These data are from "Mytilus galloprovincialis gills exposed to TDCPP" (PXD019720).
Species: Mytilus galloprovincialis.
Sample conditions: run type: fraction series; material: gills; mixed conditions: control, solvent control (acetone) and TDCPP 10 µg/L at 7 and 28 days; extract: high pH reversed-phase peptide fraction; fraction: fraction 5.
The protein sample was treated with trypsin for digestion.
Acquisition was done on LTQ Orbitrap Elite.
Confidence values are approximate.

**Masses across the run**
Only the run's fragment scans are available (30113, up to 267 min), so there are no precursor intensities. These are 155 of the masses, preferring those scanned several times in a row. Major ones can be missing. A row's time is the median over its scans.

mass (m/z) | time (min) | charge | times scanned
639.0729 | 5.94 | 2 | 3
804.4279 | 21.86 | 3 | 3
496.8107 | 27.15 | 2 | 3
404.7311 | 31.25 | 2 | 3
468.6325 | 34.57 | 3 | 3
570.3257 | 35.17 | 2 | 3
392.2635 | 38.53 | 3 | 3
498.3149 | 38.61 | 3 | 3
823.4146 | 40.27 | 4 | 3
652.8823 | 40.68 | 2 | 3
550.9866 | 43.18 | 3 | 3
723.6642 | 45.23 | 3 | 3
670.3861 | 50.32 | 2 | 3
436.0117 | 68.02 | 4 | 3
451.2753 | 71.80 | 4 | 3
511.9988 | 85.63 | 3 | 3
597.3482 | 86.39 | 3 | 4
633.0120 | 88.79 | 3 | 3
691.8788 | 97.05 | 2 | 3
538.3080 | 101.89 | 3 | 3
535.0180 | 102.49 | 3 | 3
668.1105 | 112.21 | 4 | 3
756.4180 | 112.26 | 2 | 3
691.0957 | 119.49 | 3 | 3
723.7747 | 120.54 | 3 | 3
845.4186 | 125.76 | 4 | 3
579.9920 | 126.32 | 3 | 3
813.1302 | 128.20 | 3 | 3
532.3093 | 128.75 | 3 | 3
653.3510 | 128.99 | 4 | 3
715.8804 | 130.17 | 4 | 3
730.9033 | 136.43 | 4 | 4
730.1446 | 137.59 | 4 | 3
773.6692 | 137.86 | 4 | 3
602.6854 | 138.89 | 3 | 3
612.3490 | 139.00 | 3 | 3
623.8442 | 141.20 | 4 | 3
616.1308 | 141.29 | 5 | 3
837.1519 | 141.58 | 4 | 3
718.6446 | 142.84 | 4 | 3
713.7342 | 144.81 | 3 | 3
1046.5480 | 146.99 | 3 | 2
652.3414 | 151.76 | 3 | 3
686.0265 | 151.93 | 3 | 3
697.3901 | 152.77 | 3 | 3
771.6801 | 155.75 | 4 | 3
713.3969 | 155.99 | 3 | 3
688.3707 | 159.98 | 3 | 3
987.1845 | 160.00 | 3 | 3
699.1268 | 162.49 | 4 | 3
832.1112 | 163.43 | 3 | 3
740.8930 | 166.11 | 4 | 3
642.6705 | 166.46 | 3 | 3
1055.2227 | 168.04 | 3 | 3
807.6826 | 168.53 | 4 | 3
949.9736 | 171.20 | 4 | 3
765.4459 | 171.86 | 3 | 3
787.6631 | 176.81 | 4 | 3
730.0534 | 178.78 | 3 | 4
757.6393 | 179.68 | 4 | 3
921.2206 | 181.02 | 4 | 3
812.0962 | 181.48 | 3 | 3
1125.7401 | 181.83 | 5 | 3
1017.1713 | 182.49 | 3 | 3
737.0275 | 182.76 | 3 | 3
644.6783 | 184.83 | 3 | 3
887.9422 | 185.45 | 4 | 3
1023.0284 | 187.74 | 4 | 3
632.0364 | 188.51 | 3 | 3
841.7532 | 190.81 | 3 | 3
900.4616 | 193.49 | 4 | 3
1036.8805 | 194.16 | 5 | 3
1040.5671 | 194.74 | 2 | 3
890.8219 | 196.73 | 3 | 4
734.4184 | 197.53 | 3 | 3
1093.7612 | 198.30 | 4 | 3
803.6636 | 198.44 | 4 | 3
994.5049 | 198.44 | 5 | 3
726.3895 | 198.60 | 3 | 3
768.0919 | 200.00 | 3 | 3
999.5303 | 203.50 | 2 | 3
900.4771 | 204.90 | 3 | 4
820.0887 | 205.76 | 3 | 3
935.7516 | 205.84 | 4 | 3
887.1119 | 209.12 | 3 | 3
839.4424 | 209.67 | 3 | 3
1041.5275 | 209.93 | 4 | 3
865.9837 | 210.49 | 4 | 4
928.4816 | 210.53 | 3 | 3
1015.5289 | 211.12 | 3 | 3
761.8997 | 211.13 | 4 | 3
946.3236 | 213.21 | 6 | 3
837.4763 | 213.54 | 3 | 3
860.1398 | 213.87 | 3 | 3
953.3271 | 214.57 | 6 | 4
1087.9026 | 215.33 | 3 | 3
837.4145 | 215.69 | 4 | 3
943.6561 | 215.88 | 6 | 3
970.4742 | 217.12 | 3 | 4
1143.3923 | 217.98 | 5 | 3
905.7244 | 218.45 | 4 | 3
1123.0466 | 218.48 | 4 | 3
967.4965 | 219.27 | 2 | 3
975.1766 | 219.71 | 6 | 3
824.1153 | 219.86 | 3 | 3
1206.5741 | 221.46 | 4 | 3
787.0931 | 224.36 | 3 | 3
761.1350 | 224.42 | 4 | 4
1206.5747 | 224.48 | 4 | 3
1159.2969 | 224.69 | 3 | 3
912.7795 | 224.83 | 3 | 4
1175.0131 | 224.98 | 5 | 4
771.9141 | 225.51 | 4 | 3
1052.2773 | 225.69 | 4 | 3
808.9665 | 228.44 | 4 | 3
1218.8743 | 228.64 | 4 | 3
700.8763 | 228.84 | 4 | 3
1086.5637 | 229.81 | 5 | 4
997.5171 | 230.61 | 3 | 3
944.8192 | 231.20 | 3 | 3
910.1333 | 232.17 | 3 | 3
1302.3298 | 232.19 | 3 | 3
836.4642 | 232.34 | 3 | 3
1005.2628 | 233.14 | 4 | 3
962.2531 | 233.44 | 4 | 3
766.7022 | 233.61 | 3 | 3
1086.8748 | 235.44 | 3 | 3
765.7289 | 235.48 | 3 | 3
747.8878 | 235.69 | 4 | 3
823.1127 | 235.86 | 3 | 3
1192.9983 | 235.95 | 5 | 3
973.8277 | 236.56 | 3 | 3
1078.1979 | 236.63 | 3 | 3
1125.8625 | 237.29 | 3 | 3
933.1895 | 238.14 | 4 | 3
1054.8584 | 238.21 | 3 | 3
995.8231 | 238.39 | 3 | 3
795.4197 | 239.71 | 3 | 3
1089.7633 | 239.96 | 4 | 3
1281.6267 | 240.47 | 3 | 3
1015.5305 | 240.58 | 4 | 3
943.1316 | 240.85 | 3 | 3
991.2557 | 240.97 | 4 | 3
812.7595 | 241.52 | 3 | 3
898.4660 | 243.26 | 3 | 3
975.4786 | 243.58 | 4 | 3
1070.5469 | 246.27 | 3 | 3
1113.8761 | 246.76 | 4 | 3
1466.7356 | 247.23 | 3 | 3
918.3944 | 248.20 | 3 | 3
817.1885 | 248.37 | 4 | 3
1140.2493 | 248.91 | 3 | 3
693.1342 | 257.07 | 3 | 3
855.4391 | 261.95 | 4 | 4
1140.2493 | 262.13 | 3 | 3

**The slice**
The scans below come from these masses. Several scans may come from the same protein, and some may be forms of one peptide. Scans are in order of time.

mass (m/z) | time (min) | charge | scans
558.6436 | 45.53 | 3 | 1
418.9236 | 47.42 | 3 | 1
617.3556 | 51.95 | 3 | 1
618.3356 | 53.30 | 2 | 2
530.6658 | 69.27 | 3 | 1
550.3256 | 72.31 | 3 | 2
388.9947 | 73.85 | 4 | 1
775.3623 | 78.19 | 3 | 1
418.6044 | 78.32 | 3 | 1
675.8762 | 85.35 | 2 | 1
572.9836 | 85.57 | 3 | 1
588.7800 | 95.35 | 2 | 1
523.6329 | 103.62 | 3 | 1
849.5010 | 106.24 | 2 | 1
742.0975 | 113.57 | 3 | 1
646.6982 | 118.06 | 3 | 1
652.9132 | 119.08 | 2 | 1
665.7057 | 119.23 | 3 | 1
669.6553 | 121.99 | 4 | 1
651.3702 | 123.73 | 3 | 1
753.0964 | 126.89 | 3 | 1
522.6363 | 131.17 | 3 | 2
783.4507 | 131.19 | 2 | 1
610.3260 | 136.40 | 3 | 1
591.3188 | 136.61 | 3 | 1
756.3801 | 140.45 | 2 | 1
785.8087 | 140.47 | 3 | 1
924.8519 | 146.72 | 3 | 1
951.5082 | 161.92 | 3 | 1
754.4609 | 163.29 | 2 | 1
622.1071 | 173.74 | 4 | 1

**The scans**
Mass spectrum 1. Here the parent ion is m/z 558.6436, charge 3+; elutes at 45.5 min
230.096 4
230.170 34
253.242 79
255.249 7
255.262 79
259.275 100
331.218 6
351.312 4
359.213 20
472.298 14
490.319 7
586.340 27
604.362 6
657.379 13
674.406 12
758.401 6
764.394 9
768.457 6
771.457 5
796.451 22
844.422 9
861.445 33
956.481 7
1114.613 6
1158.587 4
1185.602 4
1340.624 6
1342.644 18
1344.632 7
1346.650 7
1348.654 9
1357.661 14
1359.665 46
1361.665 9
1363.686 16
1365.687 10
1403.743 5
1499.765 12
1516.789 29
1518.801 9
Interpretation: (tmt)-EINARPC(cam)NK(tmt)N, probability 99%
Protein: RRM domain-containing protein (MGAL_10B057599, A0A8B6C968)
Marked peaks: tag ion = 230.17 | a1 = 331.22 | b1 = 359.21 | b2 = 472.30 | y2 = 490.32 | b3 = 586.34 | y3 = 604.36 | b4 = 657.38 | y4 = 764.39 | b5-NH3 = 796.45 | y5-NH3 = 844.42 | y5 = 861.45 | y8-NH3 = 1185.60

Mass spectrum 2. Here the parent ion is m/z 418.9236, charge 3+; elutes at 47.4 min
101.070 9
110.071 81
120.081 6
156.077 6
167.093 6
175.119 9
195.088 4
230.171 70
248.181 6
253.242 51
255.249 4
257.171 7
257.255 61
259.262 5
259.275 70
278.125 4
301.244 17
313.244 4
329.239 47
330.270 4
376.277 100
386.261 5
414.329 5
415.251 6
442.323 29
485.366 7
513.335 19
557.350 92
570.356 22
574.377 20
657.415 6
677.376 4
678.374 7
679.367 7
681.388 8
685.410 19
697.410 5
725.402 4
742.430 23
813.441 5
Interpretation: (tmt)-VIDQGHK(tmt), probability 99%
Protein: RRM domain-containing protein (MGAL_10B057599, A0A8B6C968)
Marked peaks: imm. Q = 101.07 | imm. H = 110.07 | internal GH-CO = 167.09 | internal GH = 195.09 | tag ion = 230.17 | y2²⁺ = 257.17 | a1 = 301.24 | b1 = 329.24 | y1 = 376.28 | a2 = 414.33 | b2 = 442.32 | y2 = 513.34 | b3 = 557.35 | y3 = 570.36 | a4 = 657.42 | y4-NH3 = 681.39 | b4 = 685.41 | b5-NH3 = 725.40 | b5 = 742.43 | y5 = 813.44

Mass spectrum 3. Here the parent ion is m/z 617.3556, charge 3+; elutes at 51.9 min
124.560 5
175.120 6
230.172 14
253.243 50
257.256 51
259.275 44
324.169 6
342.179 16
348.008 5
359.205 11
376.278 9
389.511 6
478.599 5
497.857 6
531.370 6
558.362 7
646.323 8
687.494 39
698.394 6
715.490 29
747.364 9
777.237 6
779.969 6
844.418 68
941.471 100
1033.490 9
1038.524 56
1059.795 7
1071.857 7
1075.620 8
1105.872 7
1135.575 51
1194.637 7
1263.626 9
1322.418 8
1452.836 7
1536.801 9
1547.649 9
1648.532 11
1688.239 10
Interpretation: (tmt)-K(tmt)GAPPPPTASEPSR, probability 99%
Protein: Transcription elongation regulator 1 (MGAL_10B061028, A0A8B6FQY8)
Marked peaks: y1 = 175.12 | tag ion = 230.17 | y3-NH3 = 342.18 | y3 = 359.21 | y6 = 646.32 | a3 = 687.49 | b3 = 715.49 | y7 = 747.36 | y8 = 844.42 | y9 = 941.47 | y10 = 1038.52 | y11 = 1135.58 | y13 = 1263.63

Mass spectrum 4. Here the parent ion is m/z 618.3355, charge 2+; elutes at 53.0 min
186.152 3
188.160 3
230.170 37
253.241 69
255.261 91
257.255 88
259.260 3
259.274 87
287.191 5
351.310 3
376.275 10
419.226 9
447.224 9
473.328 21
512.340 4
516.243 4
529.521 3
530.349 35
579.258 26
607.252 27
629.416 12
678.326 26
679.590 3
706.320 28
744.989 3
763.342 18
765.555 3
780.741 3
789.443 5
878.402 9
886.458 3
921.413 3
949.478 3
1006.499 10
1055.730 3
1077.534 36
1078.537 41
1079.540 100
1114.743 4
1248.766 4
Interpretation: (tmt)-GC(cam)C(cam)VGPK(tmt), probability 99%
Protein: Large subunit ribosomal protein L3e (MGAL_10B086701, A0A8B6D622)
Marked peaks: tag ion = 230.17 | b1 = 287.19 | y1 = 376.28 | a2 = 419.23 | b2 = 447.22 | y2 = 473.33 | y3-H2O = 512.34 | y3 = 530.35 | a3 = 579.26 | b3 = 607.25 | y4 = 629.42 | a4 = 678.33 | b4 = 706.32 | b5 = 763.34 | y5 = 789.44 | y6 = 949.48

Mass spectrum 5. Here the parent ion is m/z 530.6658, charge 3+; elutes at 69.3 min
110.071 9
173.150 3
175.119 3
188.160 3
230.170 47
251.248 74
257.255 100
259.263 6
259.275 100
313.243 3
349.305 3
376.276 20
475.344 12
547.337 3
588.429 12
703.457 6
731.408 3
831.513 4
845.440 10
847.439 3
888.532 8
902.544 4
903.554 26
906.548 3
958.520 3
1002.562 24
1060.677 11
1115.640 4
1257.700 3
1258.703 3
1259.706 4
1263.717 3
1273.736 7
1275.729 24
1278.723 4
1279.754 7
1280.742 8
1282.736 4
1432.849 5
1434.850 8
Interpretation: (tmt)-K(tmt)DGQDIVK(tmt), probability 99%
Protein: Receptor-interacting serine/threonine-protein kinase 5 (MGAL_10B022199, A0A8B6D3Z5)
Marked peaks: tag ion = 230.17 | y1 = 376.28 | y2 = 475.34 | y3 = 588.43 | y4 = 703.46 | y5 = 831.51 | y6 = 888.53 | b5 = 1002.56 | b6 = 1115.64

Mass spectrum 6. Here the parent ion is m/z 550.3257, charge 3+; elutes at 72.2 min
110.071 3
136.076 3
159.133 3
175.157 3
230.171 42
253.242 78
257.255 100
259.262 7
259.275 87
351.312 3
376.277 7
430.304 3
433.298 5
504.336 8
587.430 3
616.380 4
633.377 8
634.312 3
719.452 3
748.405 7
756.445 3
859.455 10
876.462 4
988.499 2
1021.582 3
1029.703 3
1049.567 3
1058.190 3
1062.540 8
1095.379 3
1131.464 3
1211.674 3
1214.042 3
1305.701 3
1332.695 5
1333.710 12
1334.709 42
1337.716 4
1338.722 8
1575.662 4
Interpretation: (tmt)-K(tmt)WQDEAGK(tmt), probability 90%
Protein: Large subunit ribosomal protein L3e (MGAL_10B086701, A0A8B6D622)
Marked peaks: tag ion = 230.17 | y1 = 376.28 | y2 = 433.30 | y3 = 504.34 | b1 = 587.43 | y4 = 633.38 | y5 = 748.41 | y6 = 876.46 | y7 = 1062.54

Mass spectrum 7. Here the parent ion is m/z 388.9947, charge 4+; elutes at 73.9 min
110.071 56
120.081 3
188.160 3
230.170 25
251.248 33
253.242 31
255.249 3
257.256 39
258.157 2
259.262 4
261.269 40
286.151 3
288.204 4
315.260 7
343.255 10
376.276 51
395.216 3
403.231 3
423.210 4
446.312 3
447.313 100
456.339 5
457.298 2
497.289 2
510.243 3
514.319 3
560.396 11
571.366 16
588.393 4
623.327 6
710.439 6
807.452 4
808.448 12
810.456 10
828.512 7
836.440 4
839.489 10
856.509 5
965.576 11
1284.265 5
Interpretation: (tmt)-LLDREHIAK(tmt), probability 99%
Protein: Uncharacterized protein (MGAL_10B068436, A0A8B6HIH3)
Marked peaks: imm. H = 110.07 | tag ion = 230.17 | internal RE-CO = 258.16 | internal RE = 286.15 | a1 = 315.26 | b1 = 343.26 | y1 = 376.28 | internal REH = 423.21 | y2 = 447.31 | b2 = 456.34 | b6²⁺ = 497.29 | y3 = 560.40 | b3 = 571.37 | b4-NH3 = 710.44 | a5 = 828.51 | b5-NH3 = 839.49 | b5 = 856.51 | y6-NH3 = 965.58

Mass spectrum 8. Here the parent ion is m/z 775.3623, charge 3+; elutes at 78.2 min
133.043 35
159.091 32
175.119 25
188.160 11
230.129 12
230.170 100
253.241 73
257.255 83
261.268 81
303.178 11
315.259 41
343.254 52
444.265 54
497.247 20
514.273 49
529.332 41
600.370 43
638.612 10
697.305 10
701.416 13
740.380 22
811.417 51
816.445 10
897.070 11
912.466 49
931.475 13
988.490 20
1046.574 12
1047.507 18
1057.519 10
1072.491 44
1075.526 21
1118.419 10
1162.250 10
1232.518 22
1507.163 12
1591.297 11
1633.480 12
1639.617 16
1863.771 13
Interpretation: (tmt)-IWATDDGSC(cam)C(cam)TASRPNQR, probability 99%
Protein: Uncharacterized protein (MGAL_10B068436, A0A8B6HIH3)
Marked peaks: imm. C(cam) = 133.04 | imm. W = 159.09 | y1 = 175.12 | tag ion = 230.17 | y2 = 303.18 | a1 = 315.26 | b1 = 343.25 | y4-NH3 = 497.25 | y4 = 514.27 | b2 = 529.33 | b3 = 600.37 | y12²⁺ = 697.31 | b4 = 701.42 | y6-NH3 = 740.38 | y7-NH3 = 811.42 | b5 = 816.45 | y8-NH3 = 912.47 | b6 = 931.48 | b7 = 988.49 | b8-H2O = 1057.52 | y9-NH3 = 1072.49 | b8 = 1075.53 | y10-NH3 = 1232.52

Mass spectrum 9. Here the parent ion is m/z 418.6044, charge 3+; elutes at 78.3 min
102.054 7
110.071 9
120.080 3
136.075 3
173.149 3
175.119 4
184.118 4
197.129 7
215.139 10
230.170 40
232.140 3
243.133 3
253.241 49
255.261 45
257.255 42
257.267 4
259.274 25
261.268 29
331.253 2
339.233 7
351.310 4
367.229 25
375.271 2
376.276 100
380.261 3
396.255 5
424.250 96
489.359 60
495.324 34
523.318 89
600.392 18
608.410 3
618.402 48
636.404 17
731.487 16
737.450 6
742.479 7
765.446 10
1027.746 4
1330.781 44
Interpretation: (tmt)-HGVLEIK(tmt), probability 99%
Protein: CARD domain-containing protein (MGAL_10B048292, A0A8B6CSE0)
Marked peaks: imm. E = 102.05 | imm. H = 110.07 | b1²⁺ = 184.12 | internal LE-CO = 215.14 | tag ion = 230.17 | internal LE = 243.13 | a1 = 339.23 | b1 = 367.23 | y1 = 376.28 | a2 = 396.26 | b2 = 424.25 | y2 = 489.36 | a3 = 495.32 | b3 = 523.32 | y3-H2O = 600.39 | a4 = 608.41 | y3 = 618.40 | b4 = 636.40 | y4 = 731.49 | a5 = 737.45 | b5 = 765.45

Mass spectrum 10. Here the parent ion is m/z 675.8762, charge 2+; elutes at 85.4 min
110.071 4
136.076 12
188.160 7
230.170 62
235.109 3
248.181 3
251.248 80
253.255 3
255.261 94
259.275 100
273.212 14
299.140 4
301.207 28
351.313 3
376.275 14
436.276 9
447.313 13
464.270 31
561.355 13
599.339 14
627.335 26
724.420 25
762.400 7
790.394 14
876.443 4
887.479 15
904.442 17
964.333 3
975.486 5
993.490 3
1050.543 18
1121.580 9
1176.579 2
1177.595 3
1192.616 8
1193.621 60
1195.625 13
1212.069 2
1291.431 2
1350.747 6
Interpretation: (tmt)-AYYYNAK(tmt), probability 99%
Protein: Transcription elongation regulator 1 (MGAL_10B061028, A0A8B6FQY8)
Marked peaks: imm. Y = 136.08 | tag ion = 230.17 | a1 = 273.21 | b1 = 301.21 | y1 = 376.28 | a2 = 436.28 | y2 = 447.31 | b2 = 464.27 | y3 = 561.36 | a3 = 599.34 | b3 = 627.34 | y4 = 724.42 | a4 = 762.40 | b4 = 790.39 | a5 = 876.44 | y5 = 887.48 | b5 = 904.44 | b6 = 975.49 | y6 = 1050.54 | precursor = 1350.75

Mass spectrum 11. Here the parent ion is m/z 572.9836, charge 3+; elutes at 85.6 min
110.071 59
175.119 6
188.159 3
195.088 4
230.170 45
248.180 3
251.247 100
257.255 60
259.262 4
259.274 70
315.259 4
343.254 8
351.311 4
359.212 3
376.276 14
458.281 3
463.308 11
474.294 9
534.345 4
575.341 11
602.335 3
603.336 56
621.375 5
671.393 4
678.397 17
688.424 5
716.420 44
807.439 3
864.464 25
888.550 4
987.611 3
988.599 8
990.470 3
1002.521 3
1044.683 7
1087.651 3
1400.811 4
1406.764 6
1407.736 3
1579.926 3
Interpretation: (tmt)-LMELHGEGSASK(tmt), probability 99%
Protein: Small ribosomal subunit protein eS1 (MGAL_10B057105, A0A8B6CX88)
Marked peaks: imm. H = 110.07 | internal HG = 195.09 | tag ion = 230.17 | a1 = 315.26 | b1 = 343.25 | y1 = 376.28 | y2 = 463.31 | b2 = 474.29 | y3 = 534.35 | a3 = 575.34 | b3 = 603.34 | y4 = 621.38 | y5 = 678.40 | a4 = 688.42 | b4 = 716.42 | y6 = 807.44 | y7 = 864.46

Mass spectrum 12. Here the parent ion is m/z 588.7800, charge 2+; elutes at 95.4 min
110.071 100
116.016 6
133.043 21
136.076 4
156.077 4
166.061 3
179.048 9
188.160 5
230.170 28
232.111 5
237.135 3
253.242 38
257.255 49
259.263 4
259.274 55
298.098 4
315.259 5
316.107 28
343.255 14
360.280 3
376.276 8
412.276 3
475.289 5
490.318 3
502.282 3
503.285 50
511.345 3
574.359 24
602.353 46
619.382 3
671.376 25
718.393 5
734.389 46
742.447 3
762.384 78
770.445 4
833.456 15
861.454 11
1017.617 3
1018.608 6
Interpretation: (tmt)-LC(cam)VC(cam)VHC(cam), probability 98%
Protein: Myticin A protein (MGAL_10B094620, A0A8B6EGG6)
Marked peaks: imm. H = 110.07 | imm. C(cam) = 133.04 | y1 = 179.05 | tag ion = 230.17 | internal VH = 237.14 | y2-H2O = 298.10 | a1 = 315.26 | y2 = 316.11 | b1 = 343.26 | a2 = 475.29 | b2 = 503.29 | a3 = 574.36 | b3 = 602.35 | a4 = 734.39 | b4 = 762.38 | a5 = 833.46 | b5 = 861.45

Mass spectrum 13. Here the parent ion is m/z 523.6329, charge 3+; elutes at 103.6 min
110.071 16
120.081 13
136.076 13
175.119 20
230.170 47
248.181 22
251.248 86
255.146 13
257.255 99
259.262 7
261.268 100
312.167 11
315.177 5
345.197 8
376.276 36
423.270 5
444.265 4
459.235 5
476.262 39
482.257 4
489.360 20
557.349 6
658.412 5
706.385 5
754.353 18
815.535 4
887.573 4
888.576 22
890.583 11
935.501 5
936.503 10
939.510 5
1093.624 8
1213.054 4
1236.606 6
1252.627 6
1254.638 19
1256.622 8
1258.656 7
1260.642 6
Interpretation: (tmt)-K(tmt)LDYDFGPR, probability 90%
Protein: Uncharacterized protein (MGAL_10B068436, A0A8B6HIH3)
Marked peaks: imm. F = 120.08 | imm. Y = 136.08 | y1 = 175.12 | tag ion = 230.17 | y2-NH3 = 255.15 | y3-NH3 = 312.17 | y4-NH3 = 459.24 | y4 = 476.26 | y6 = 754.35 | b3 = 815.54 | b5 = 1093.62

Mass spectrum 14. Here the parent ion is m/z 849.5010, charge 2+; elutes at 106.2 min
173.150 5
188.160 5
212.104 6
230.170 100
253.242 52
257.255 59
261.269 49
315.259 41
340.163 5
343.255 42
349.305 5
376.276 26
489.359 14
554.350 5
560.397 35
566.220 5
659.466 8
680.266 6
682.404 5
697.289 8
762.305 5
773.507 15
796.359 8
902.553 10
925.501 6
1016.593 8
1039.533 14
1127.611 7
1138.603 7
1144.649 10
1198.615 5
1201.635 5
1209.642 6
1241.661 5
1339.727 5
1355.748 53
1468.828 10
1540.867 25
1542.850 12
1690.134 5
Interpretation: (tmt)-LPNQNENVALK(tmt), probability 99%
Protein: Receptor-interacting serine/threonine-protein kinase 5 (MGAL_10B022199, A0A8B6D3Z5)
Marked peaks: internal PN = 212.10 | tag ion = 230.17 | a1 = 315.26 | internal PNQ = 340.16 | b1 = 343.26 | y1 = 376.28 | y2 = 489.36 | b3 = 554.35 | y3 = 560.40 | y4 = 659.47 | b4 = 682.40 | internal PNQNEN = 697.29 | y5 = 773.51 | y6 = 902.55 | b6 = 925.50 | y7 = 1016.59 | b7 = 1039.53 | b8 = 1138.60 | y8 = 1144.65 | b9 = 1209.64 | y9-NH3 = 1241.66 | y10 = 1355.75

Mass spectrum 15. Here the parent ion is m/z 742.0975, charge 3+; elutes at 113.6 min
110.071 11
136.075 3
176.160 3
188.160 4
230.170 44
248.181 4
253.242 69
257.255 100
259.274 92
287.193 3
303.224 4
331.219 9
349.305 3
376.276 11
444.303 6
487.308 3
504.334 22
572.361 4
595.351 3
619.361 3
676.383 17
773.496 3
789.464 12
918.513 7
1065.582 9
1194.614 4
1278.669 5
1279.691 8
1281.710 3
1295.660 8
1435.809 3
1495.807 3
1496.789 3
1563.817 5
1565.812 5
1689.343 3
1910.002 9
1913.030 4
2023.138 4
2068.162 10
Interpretation: (tmt)-TIQK(tmt)TEFEIGDQK(tmt), probability 99%
Protein: CD80-like immunoglobulin C2-set domain-containing protein (MGAL_10B046992, A0A8B6GVE1)
Marked peaks: tag ion = 230.17 | a1 = 303.22 | b1 = 331.22 | y1 = 376.28 | b2 = 444.30 | y2-NH3 = 487.31 | y2 = 504.33 | b3 = 572.36 | y3 = 619.36 | y4 = 676.38 | y5 = 789.46 | y6 = 918.51 | y7 = 1065.58 | y8 = 1194.61 | y9 = 1295.66 | b8 = 1435.81

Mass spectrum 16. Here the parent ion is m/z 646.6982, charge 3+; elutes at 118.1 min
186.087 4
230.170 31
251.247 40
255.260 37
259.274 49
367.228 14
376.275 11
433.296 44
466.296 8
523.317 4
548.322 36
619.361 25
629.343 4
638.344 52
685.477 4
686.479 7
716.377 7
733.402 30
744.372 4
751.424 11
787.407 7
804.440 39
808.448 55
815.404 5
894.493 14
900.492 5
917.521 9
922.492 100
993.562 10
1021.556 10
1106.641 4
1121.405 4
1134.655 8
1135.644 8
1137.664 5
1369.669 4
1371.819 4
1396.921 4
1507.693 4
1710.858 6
Interpretation: (tmt)-HVGDLGNVLANADGK(tmt), probability 99%
Protein: superoxide dismutase (MGAL_10B067307, A0A8B6HN15)
Marked peaks: internal AN = 186.09 | tag ion = 230.17 | b1 = 367.23 | y1 = 376.28 | y2 = 433.30 | b2 = 466.30 | b3 = 523.32 | y3 = 548.32 | y4 = 619.36 | b4 = 638.34 | y5-NH3 = 716.38 | y5 = 733.40 | b5 = 751.42 | y6-NH3 = 787.41 | y6 = 804.44 | b6 = 808.45 | a7 = 894.49 | y7-NH3 = 900.49 | y7 = 917.52 | b7 = 922.49 | a8 = 993.56 | b8 = 1021.56

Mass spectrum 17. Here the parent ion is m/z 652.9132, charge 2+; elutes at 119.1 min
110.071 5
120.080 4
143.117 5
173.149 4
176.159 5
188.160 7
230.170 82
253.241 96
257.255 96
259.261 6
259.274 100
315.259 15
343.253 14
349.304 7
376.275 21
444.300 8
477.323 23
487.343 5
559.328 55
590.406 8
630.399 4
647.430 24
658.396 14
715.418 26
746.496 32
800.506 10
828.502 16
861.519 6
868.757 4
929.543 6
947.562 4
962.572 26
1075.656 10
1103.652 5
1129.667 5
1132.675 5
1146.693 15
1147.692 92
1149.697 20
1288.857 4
Interpretation: (tmt)-LTDVGLTK(tmt), probability 99%
Protein: Receptor-interacting serine/threonine-protein kinase 5 (MGAL_10B022199, A0A8B6D3Z5)
Marked peaks: tag ion = 230.17 | a1 = 315.26 | b1 = 343.25 | y1 = 376.28 | b2 = 444.30 | y2 = 477.32 | b3 = 559.33 | y3 = 590.41 | y4-NH3 = 630.40 | y4 = 647.43 | b4 = 658.40 | b5 = 715.42 | y5 = 746.50 | a6 = 800.51 | b6 = 828.50 | y6 = 861.52 | b7 = 929.54 | y7 = 962.57

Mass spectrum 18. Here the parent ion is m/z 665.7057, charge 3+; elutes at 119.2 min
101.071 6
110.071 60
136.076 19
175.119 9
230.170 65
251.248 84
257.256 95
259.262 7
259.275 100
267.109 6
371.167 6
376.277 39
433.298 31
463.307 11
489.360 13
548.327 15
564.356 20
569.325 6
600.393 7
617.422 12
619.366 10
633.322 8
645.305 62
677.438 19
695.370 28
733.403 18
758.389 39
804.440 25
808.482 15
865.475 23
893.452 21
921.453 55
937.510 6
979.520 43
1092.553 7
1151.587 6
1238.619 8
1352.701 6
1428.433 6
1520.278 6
Compared with scan 16, the neutral mass is about 57.02 Da heavier. Recurring here: that scan's y1, y2, y3, y4, y5 and y6. Moved by the same mass: scan 16's b4 to 695.37, b6 to 865.48, b7 to 979.52.
Interpretation: (tmt)-H(cam)VGDLGNVLANADGK(tmt), probability 70%; or other, probability 30%
Protein: superoxide dismutase (MGAL_10B067307, A0A8B6HN15), if the peptide is right
Marked peaks: imm. H = 110.07 | tag ion = 230.17 | y1 = 376.28 | y2 = 433.30 | y3 = 548.33 | y4 = 619.37 | b4 = 695.37 | y5 = 733.40 | y6 = 804.44 | b6 = 865.48 | b7 = 979.52

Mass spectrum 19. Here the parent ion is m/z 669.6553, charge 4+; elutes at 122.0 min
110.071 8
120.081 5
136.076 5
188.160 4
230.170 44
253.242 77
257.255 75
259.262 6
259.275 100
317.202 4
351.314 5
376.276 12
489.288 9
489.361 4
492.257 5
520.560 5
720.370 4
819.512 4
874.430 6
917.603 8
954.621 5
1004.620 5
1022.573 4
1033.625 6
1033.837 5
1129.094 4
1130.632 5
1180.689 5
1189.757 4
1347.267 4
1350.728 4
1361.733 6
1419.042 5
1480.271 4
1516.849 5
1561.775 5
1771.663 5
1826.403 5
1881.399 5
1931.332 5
Interpretation: (tmt)-SATISLK(tmt)PDDN(deam)DK(tmt)ILK(tmt), probability 45%; or other, probability 55%
Protein: CD80-like immunoglobulin C2-set domain-containing protein (MGAL_10B046992, A0A8B6GVE1), if the peptide is right
Marked peaks: tag ion = 230.17 | b1 = 317.20 | y1 = 376.28 | b3 = 489.29 | y2 = 489.36 | y6 = 1189.76

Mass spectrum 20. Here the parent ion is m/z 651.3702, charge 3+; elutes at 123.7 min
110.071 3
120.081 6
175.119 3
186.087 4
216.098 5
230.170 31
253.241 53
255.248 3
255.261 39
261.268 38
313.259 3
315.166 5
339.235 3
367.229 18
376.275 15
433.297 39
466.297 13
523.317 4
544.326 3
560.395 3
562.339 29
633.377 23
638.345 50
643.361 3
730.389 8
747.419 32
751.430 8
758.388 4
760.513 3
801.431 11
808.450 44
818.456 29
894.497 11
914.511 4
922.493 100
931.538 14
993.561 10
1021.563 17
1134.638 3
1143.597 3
Interpretation: (tmt)-HVGDLGNVLANAEGK(tmt), probability 99%
Protein: a variant or close relative of superoxide dismutase (MGAL_10B067307, A0A8B6HN15)
Marked peaks: imm. H = 110.07 | internal AN = 186.09 | tag ion = 230.17 | a1 = 339.24 | b1 = 367.23 | y1 = 376.28 | y2 = 433.30 | b2 = 466.30 | b3 = 523.32 | y3-H2O = 544.33 | y3 = 562.34 | y4 = 633.38 | b4 = 638.35 | y5-NH3 = 730.39 | y5 = 747.42 | b5 = 751.43 | y6-NH3 = 801.43 | b6 = 808.45 | y6 = 818.46 | a7 = 894.50 | y7-NH3 = 914.51 | b7 = 922.49 | y7 = 931.54 | a8 = 993.56 | b8 = 1021.56 | b9 = 1134.64

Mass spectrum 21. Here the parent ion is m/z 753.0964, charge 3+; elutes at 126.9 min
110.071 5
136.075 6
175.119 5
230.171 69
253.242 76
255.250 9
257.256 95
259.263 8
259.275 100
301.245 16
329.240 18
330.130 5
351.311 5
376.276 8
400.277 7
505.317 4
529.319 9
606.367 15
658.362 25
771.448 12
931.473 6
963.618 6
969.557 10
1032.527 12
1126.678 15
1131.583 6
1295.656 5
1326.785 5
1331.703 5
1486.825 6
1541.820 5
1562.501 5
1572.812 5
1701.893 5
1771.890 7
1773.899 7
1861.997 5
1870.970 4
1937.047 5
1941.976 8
Interpretation: (tmt)-VAEELC(cam)TVYK(tmt)TEK(tmt), probability 99%
Protein: Heterogeneous nuclear ribonucleoprotein R (MGAL_10B033442, A0A8B6EPK5)
Marked peaks: imm. Y = 136.08 | tag ion = 230.17 | a1 = 301.25 | b1 = 329.24 | internal AEE = 330.13 | y1 = 376.28 | b2 = 400.28 | y2 = 505.32 | b3 = 529.32 | y3 = 606.37 | b4 = 658.36 | b5 = 771.45 | b6 = 931.47 | y4 = 963.62 | b7 = 1032.53 | y5 = 1126.68 | b8 = 1131.58 | y8 = 1486.83

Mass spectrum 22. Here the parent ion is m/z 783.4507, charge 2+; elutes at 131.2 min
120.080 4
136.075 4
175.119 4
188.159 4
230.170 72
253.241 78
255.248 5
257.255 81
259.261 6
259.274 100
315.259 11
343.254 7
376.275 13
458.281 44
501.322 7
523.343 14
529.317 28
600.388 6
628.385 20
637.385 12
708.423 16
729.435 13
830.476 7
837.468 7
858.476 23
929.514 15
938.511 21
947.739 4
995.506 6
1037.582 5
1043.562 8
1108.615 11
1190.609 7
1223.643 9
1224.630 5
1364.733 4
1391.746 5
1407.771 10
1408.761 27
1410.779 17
Interpretation: (tmt)-IDAVTEANFK(tmt), probability 99%
Protein: CD80-like immunoglobulin C2-set domain-containing protein (MGAL_10B046992, A0A8B6GVE1)
Marked peaks: imm. F = 120.08 | tag ion = 230.17 | a1 = 315.26 | b1 = 343.25 | y1 = 376.28 | b2 = 458.28 | a3 = 501.32 | y2 = 523.34 | b3 = 529.32 | a4 = 600.39 | b4 = 628.39 | y3 = 637.39 | y4 = 708.42 | b5 = 729.44 | a6 = 830.48 | y5 = 837.47 | b6 = 858.48 | b7 = 929.51 | y6 = 938.51 | y7 = 1037.58 | b8 = 1043.56 | y8 = 1108.62 | y9 = 1223.64

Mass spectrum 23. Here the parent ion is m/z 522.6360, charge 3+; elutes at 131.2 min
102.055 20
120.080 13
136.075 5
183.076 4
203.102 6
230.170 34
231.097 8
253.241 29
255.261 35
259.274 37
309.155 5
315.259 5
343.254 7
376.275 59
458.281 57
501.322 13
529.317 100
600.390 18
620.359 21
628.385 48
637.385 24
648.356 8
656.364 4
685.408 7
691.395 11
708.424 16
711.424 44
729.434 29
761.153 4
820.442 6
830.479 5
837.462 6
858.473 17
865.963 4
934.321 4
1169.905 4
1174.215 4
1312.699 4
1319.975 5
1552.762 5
Same neutral mass as scan 22, in a different charge state and at about the same time. The peaks in common include that scan's b3, b4, b5, b6, y1, y3, y4 and y5.
Interpretation: (tmt)-IDAVTEANFK(tmt), probability 99%
Protein: CD80-like immunoglobulin C2-set domain-containing protein (MGAL_10B046992, A0A8B6GVE1)
Marked peaks: imm. E = 102.06 | imm. F = 120.08 | internal TE-CO = 203.10 | tag ion = 230.17 | internal TE = 231.10 | a1 = 315.26 | b1 = 343.25 | y1 = 376.28 | b2 = 458.28 | a3 = 501.32 | b3 = 529.32 | a4 = 600.39 | y3-NH3 = 620.36 | b4 = 628.39 | y3 = 637.39 | y4-NH3 = 691.40 | y4 = 708.42 | b5-H2O = 711.42 | b5 = 729.43 | y5-NH3 = 820.44 | a6 = 830.48 | y5 = 837.46 | b6 = 858.47

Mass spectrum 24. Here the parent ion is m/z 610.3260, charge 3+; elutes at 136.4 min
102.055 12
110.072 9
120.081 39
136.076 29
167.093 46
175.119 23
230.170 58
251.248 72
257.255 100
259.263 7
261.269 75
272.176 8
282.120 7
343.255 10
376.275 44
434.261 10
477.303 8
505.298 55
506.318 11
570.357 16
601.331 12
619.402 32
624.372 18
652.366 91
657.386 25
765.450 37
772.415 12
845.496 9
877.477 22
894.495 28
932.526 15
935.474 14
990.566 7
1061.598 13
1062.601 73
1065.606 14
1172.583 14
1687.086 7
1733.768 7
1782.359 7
Interpretation: (tmt)-GFAFLEYDSH(cam)K(tmt), probability 90%
Protein: Heterogeneous nuclear ribonucleoprotein R (MGAL_10B033442, A0A8B6EPK5)
Marked peaks: imm. E = 102.06 | imm. H = 110.07 | imm. F = 120.08 | imm. Y = 136.08 | tag ion = 230.17 | y1 = 376.28 | b2 = 434.26 | a3 = 477.30 | b3 = 505.30 | y2 = 570.36 | a4 = 624.37 | b4 = 652.37 | y3 = 657.39 | b5 = 765.45 | y4 = 772.42 | b6 = 894.50 | y5 = 935.47 | b8 = 1172.58

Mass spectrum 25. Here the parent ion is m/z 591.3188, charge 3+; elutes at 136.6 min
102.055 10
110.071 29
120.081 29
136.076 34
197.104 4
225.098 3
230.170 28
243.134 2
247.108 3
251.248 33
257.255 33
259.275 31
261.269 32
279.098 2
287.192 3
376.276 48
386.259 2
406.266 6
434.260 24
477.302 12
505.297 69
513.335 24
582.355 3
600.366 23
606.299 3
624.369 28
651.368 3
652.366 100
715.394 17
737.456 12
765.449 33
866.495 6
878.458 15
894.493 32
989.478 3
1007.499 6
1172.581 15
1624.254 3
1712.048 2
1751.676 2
Relative to scan 24, this peptide measures about 57.02 Da lighter. The peaks in common include scan 24's b2, b3, b4, b5, b6, b8 and y1. Shifted by that mass: scan 24's y2 to 513.34, y3 to 600.37, y4 to 715.39, y5 to 878.46.
Interpretation: (tmt)-GFAFLEYDSHK(tmt), probability 99%
Protein: Heterogeneous nuclear ribonucleoprotein R (MGAL_10B033442, A0A8B6EPK5)
Marked peaks: imm. E = 102.06 | imm. H = 110.07 | imm. F = 120.08 | imm. Y = 136.08 | internal SH-CO = 197.10 | internal SH = 225.10 | tag ion = 230.17 | internal LE = 243.13 | internal YD = 279.10 | b1 = 287.19 | y1 = 376.28 | a2 = 406.27 | b2 = 434.26 | a3 = 477.30 | b3 = 505.30 | y2 = 513.34 | y3-H2O = 582.36 | y3 = 600.37 | a4 = 624.37 | b4 = 652.37 | y4 = 715.39 | a5 = 737.46 | b5 = 765.45 | a6 = 866.50 | y5 = 878.46 | b6 = 894.49 | y6 = 1007.50 | b8 = 1172.58

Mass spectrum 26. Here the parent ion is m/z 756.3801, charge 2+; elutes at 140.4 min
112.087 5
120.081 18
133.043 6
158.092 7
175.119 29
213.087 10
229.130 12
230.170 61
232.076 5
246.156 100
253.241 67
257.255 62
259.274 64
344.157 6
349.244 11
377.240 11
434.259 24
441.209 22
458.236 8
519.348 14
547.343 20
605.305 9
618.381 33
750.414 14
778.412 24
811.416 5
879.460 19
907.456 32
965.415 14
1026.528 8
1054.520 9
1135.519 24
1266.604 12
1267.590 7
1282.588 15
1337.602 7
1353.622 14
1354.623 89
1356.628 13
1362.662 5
Interpretation: (tmt)-FGIAC(cam)EFPDAR, probability 99%
Protein: Tropomodulin (MGAL_10B039014, A0A8B6EPT1)
Marked peaks: imm. R-NH3 = 112.09 | imm. F = 120.08 | imm. C(cam) = 133.04 | y1-NH3 = 158.09 | y1 = 175.12 | internal PD = 213.09 | y2-NH3 = 229.13 | tag ion = 230.17 | internal AC(cam) = 232.08 | y2 = 246.16 | y3-NH3 = 344.16 | a1 = 349.24 | b1 = 377.24 | b2 = 434.26 | y4-NH3 = 441.21 | y4 = 458.24 | a3 = 519.35 | b3 = 547.34 | y5 = 605.31 | b4 = 618.38 | a5 = 750.41 | b5 = 778.41 | a6 = 879.46 | b6 = 907.46 | y8 = 965.42 | a7 = 1026.53 | b7 = 1054.52 | y10 = 1135.52 | b9 = 1266.60

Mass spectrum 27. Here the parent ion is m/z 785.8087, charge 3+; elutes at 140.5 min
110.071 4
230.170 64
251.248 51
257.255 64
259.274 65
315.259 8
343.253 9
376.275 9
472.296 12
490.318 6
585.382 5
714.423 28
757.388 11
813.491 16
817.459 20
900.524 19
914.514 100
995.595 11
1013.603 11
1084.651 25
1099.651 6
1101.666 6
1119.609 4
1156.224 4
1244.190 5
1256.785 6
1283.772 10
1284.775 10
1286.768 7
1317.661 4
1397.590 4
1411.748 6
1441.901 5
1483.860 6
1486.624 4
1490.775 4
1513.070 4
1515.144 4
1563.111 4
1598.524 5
Interpretation: (tmt)-LEIEVSLAK(tmt)PPTENK(tmt), probability 99%
Protein: Heterogeneous nuclear ribonucleoprotein R (MGAL_10B033442, A0A8B6EPK5)
Marked peaks: tag ion = 230.17 | a1 = 315.26 | b1 = 343.25 | y1 = 376.28 | b2 = 472.30 | y2 = 490.32 | b3 = 585.38 | b4 = 714.42 | b5 = 813.49 | y5 = 817.46 | b6 = 900.52 | y6 = 914.51 | b7-H2O = 995.60 | b7 = 1013.60 | b8 = 1084.65 | b9 = 1441.90

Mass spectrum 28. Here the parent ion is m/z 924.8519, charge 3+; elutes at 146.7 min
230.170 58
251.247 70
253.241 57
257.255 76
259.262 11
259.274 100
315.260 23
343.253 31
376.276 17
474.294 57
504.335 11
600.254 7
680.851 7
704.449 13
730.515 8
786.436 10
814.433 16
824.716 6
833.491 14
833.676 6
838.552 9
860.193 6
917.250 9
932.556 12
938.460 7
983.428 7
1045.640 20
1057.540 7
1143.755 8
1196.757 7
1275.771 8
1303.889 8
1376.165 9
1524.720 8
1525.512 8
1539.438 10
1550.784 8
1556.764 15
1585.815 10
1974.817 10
Interpretation: (tmt)-LMPNEPENK(tmt)TDIVESLQK(tmt), probability 99%
Protein: Tropomodulin (MGAL_10B039014, A0A8B6EPT1)
Marked peaks: tag ion = 230.17 | a1 = 315.26 | b1 = 343.25 | y1 = 376.28 | b2 = 474.29 | y2 = 504.34 | y4 = 704.45 | a5 = 786.44 | b5 = 814.43 | y5 = 833.49 | y6 = 932.56 | y7 = 1045.64

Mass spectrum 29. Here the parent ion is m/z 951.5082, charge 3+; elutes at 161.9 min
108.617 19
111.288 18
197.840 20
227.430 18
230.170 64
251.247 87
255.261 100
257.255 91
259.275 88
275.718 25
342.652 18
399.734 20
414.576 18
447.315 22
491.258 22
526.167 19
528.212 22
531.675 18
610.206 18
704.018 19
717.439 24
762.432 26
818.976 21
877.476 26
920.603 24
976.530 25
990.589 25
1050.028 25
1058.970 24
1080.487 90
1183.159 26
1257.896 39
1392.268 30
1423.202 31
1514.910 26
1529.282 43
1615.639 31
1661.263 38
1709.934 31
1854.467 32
Interpretation: (tmt)-TMESTWDK(tmt)PQTLVDWEAK(tmt), probability 75%; or other, probability 25%
Protein: Transcription elongation regulator 1 (MGAL_10B061028, A0A8B6FQY8), if the peptide is right
Marked peaks: tag ion = 230.17 | y2 = 447.32 | y4 = 762.43 | y5 = 877.48 | y6 = 976.53 | b7 = 1080.49

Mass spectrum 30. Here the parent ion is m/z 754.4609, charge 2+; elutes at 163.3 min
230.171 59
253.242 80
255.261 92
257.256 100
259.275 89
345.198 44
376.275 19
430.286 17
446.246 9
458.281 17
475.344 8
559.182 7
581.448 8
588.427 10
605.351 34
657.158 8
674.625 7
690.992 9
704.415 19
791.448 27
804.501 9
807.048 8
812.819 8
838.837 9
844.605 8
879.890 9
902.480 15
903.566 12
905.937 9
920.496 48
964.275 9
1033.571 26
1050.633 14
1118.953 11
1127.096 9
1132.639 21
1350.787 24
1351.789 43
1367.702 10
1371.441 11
Interpretation: (tmt)-DIFVSELVK(tmt), probability 99%
Protein: Receptor-interacting serine/threonine-protein kinase 5 (MGAL_10B022199, A0A8B6D3Z5)
Marked peaks: tag ion = 230.17 | b1 = 345.20 | y1 = 376.28 | a2 = 430.29 | b2 = 458.28 | y2 = 475.34 | y3 = 588.43 | b3 = 605.35 | b4 = 704.42 | b5 = 791.45 | y5 = 804.50 | b6-H2O = 902.48 | y6 = 903.57 | b6 = 920.50 | b7 = 1033.57 | y7 = 1050.63 | b8 = 1132.64

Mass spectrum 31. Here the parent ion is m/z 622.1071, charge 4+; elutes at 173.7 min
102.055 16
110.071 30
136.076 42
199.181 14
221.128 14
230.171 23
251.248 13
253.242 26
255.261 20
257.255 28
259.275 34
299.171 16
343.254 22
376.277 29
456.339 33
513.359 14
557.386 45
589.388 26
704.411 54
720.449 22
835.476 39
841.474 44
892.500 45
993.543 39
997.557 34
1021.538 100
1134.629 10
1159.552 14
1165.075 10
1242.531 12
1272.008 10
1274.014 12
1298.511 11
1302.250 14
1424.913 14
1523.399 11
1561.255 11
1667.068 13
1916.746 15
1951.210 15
Interpretation: (tmt)-IITYDGELLLQGVHDNVK(tmt), probability 99%
Protein: Costars domain-containing protein (MGAL_10B008915, A0A8B6CYP4)
Marked peaks: imm. E = 102.06 | imm. H = 110.07 | imm. Y = 136.08 | tag ion = 230.17 | internal LQG = 299.17 | b1 = 343.25 | y1 = 376.28 | b2 = 456.34 | b3 = 557.39 | y3 = 589.39 | y4 = 704.41 | b4 = 720.45 | b5 = 835.48 | y5 = 841.47 | b6 = 892.50 | a7 = 993.54 | y7 = 997.56 | b7 = 1021.54 | b8 = 1134.63

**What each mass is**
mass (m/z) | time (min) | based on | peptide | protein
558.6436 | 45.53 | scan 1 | (tmt)-EINARPC(cam)NK(tmt)N | RRM domain-containing protein (A0A8B6C968)
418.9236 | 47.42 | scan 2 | (tmt)-VIDQGHK(tmt) | RRM domain-containing protein (A0A8B6C968)
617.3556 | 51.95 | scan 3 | (tmt)-K(tmt)GAPPPPTASEPSR | Transcription elongation regulator 1 (A0A8B6FQY8)
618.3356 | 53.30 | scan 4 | (tmt)-GC(cam)C(cam)VGPK(tmt) | Large subunit ribosomal protein L3e (A0A8B6D622)
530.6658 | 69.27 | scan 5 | (tmt)-K(tmt)DGQDIVK(tmt) | Receptor-interacting serine/threonine-protein kinase 5 (A0A8B6D3Z5)
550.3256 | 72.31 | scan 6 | (tmt)-K(tmt)WQDEAGK(tmt) | Large subunit ribosomal protein L3e (A0A8B6D622)
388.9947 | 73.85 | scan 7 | (tmt)-LLDREHIAK(tmt) | Uncharacterized protein (A0A8B6HIH3)
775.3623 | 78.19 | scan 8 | (tmt)-IWATDDGSC(cam)C(cam)TASRPNQR | Uncharacterized protein (A0A8B6HIH3)
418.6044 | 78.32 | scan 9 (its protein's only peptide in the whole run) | (tmt)-HGVLEIK(tmt) | CARD domain-containing protein (A0A8B6CSE0) (rests on one peptide)
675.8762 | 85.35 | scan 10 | (tmt)-AYYYNAK(tmt) | Transcription elongation regulator 1 (A0A8B6FQY8)
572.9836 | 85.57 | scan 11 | (tmt)-LMELHGEGSASK(tmt) | Small ribosomal subunit protein eS1 (A0A8B6CX88)
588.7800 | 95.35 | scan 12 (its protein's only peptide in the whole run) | (tmt)-LC(cam)VC(cam)VHC(cam) | Myticin A protein (A0A8B6EGG6) (rests on one peptide)
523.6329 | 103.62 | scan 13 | (tmt)-K(tmt)LDYDFGPR | Uncharacterized protein (A0A8B6HIH3)
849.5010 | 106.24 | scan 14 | (tmt)-LPNQNENVALK(tmt) | Receptor-interacting serine/threonine-protein kinase 5 (A0A8B6D3Z5)
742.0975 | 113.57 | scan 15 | (tmt)-TIQK(tmt)TEFEIGDQK(tmt) | CD80-like immunoglobulin C2-set domain-containing protein (A0A8B6GVE1)
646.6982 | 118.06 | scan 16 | (tmt)-HVGDLGNVLANADGK(tmt) | superoxide dismutase (A0A8B6HN15)
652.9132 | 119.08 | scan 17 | (tmt)-LTDVGLTK(tmt) | Receptor-interacting serine/threonine-protein kinase 5 (A0A8B6D3Z5)
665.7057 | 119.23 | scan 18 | (tmt)-H(cam)VGDLGNVLANADGK(tmt) (uncertain) | superoxide dismutase (A0A8B6HN15), if the peptide is right
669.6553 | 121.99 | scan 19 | (tmt)-SATISLK(tmt)PDDN(deam)DK(tmt)ILK(tmt) (only a guess) | CD80-like immunoglobulin C2-set domain-containing protein (A0A8B6GVE1), if the peptide is right
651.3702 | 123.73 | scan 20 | (tmt)-HVGDLGNVLANAEGK(tmt) | a variant or close relative of superoxide dismutase (A0A8B6HN15)
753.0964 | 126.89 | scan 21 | (tmt)-VAEELC(cam)TVYK(tmt)TEK(tmt) | Heterogeneous nuclear ribonucleoprotein R (A0A8B6EPK5)
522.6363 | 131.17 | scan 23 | (tmt)-IDAVTEANFK(tmt) | CD80-like immunoglobulin C2-set domain-containing protein (A0A8B6GVE1)
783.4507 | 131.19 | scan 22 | (tmt)-IDAVTEANFK(tmt) | CD80-like immunoglobulin C2-set domain-containing protein (A0A8B6GVE1)
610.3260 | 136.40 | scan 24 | (tmt)-GFAFLEYDSH(cam)K(tmt) | Heterogeneous nuclear ribonucleoprotein R (A0A8B6EPK5)
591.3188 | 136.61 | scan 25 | (tmt)-GFAFLEYDSHK(tmt) | Heterogeneous nuclear ribonucleoprotein R (A0A8B6EPK5)
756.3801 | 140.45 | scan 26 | (tmt)-FGIAC(cam)EFPDAR | Tropomodulin (A0A8B6EPT1)
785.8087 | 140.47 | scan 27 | (tmt)-LEIEVSLAK(tmt)PPTENK(tmt) | Heterogeneous nuclear ribonucleoprotein R (A0A8B6EPK5)
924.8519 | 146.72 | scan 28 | (tmt)-LMPNEPENK(tmt)TDIVESLQK(tmt) | Tropomodulin (A0A8B6EPT1)
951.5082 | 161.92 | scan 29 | (tmt)-TMESTWDK(tmt)PQTLVDWEAK(tmt) (uncertain) | Transcription elongation regulator 1 (A0A8B6FQY8), if the peptide is right
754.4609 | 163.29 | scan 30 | (tmt)-DIFVSELVK(tmt) | Receptor-interacting serine/threonine-protein kinase 5 (A0A8B6D3Z5)
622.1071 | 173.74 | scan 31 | (tmt)-IITYDGELLLQGVHDNVK(tmt) | Costars domain-containing protein (A0A8B6CYP4)

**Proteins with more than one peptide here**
- Scans 1 and 2: 2 peptides of RRM domain-containing protein (MGAL_10B057599, A0A8B6C968). These scans cover residues 73-79 and 84-93 of its 93 residues.
- Scans 3 and 10: 2 peptides of Transcription elongation regulator 1 (MGAL_10B061028, A0A8B6FQY8). These scans cover residues 208-214 and 972-985 of its 988 residues. Scan 29 may belong here too.
- Scans 4 and 6: 2 peptides of Large subunit ribosomal protein L3e (MGAL_10B086701, A0A8B6D622). These scans cover residues 138-145 and 337-343 of its 405 residues.
- Scans 5, 14, 17 and 30: 4 peptides of Receptor-interacting serine/threonine-protein kinase 5 (MGAL_10B022199, A0A8B6D3Z5). These scans cover residues 39-47, 703-713 and 835-850 of its 965 residues.
- Scans 7, 8 and 13: 3 peptides of Uncharacterized protein (MGAL_10B068436, A0A8B6HIH3). These scans cover residues 206-214, 641-658 and 1626-1634 of its 2667 residues.
- Scans 15, 22 and 23: 2 peptides of CD80-like immunoglobulin C2-set domain-containing protein (MGAL_10B046992, A0A8B6GVE1). These scans cover residues 138-150 and 330-339 of its 387 residues. Scan 19 may belong here too.
- Scans 16 and 20: 2 peptides of superoxide dismutase (MGAL_10B067307, A0A8B6HN15) or of its close relatives. Scan 18 may belong here too.
- Scans 21, 24, 25 and 27: 3 peptides of Heterogeneous nuclear ribonucleoprotein R (MGAL_10B033442, A0A8B6EPK5). These scans cover residues 36-48, 283-293 and 395-409 of its 605 residues.
- Scans 26 and 28: 2 peptides of Tropomodulin (MGAL_10B039014, A0A8B6EPT1). These scans cover residues 181-198 and 325-335 of its 357 residues.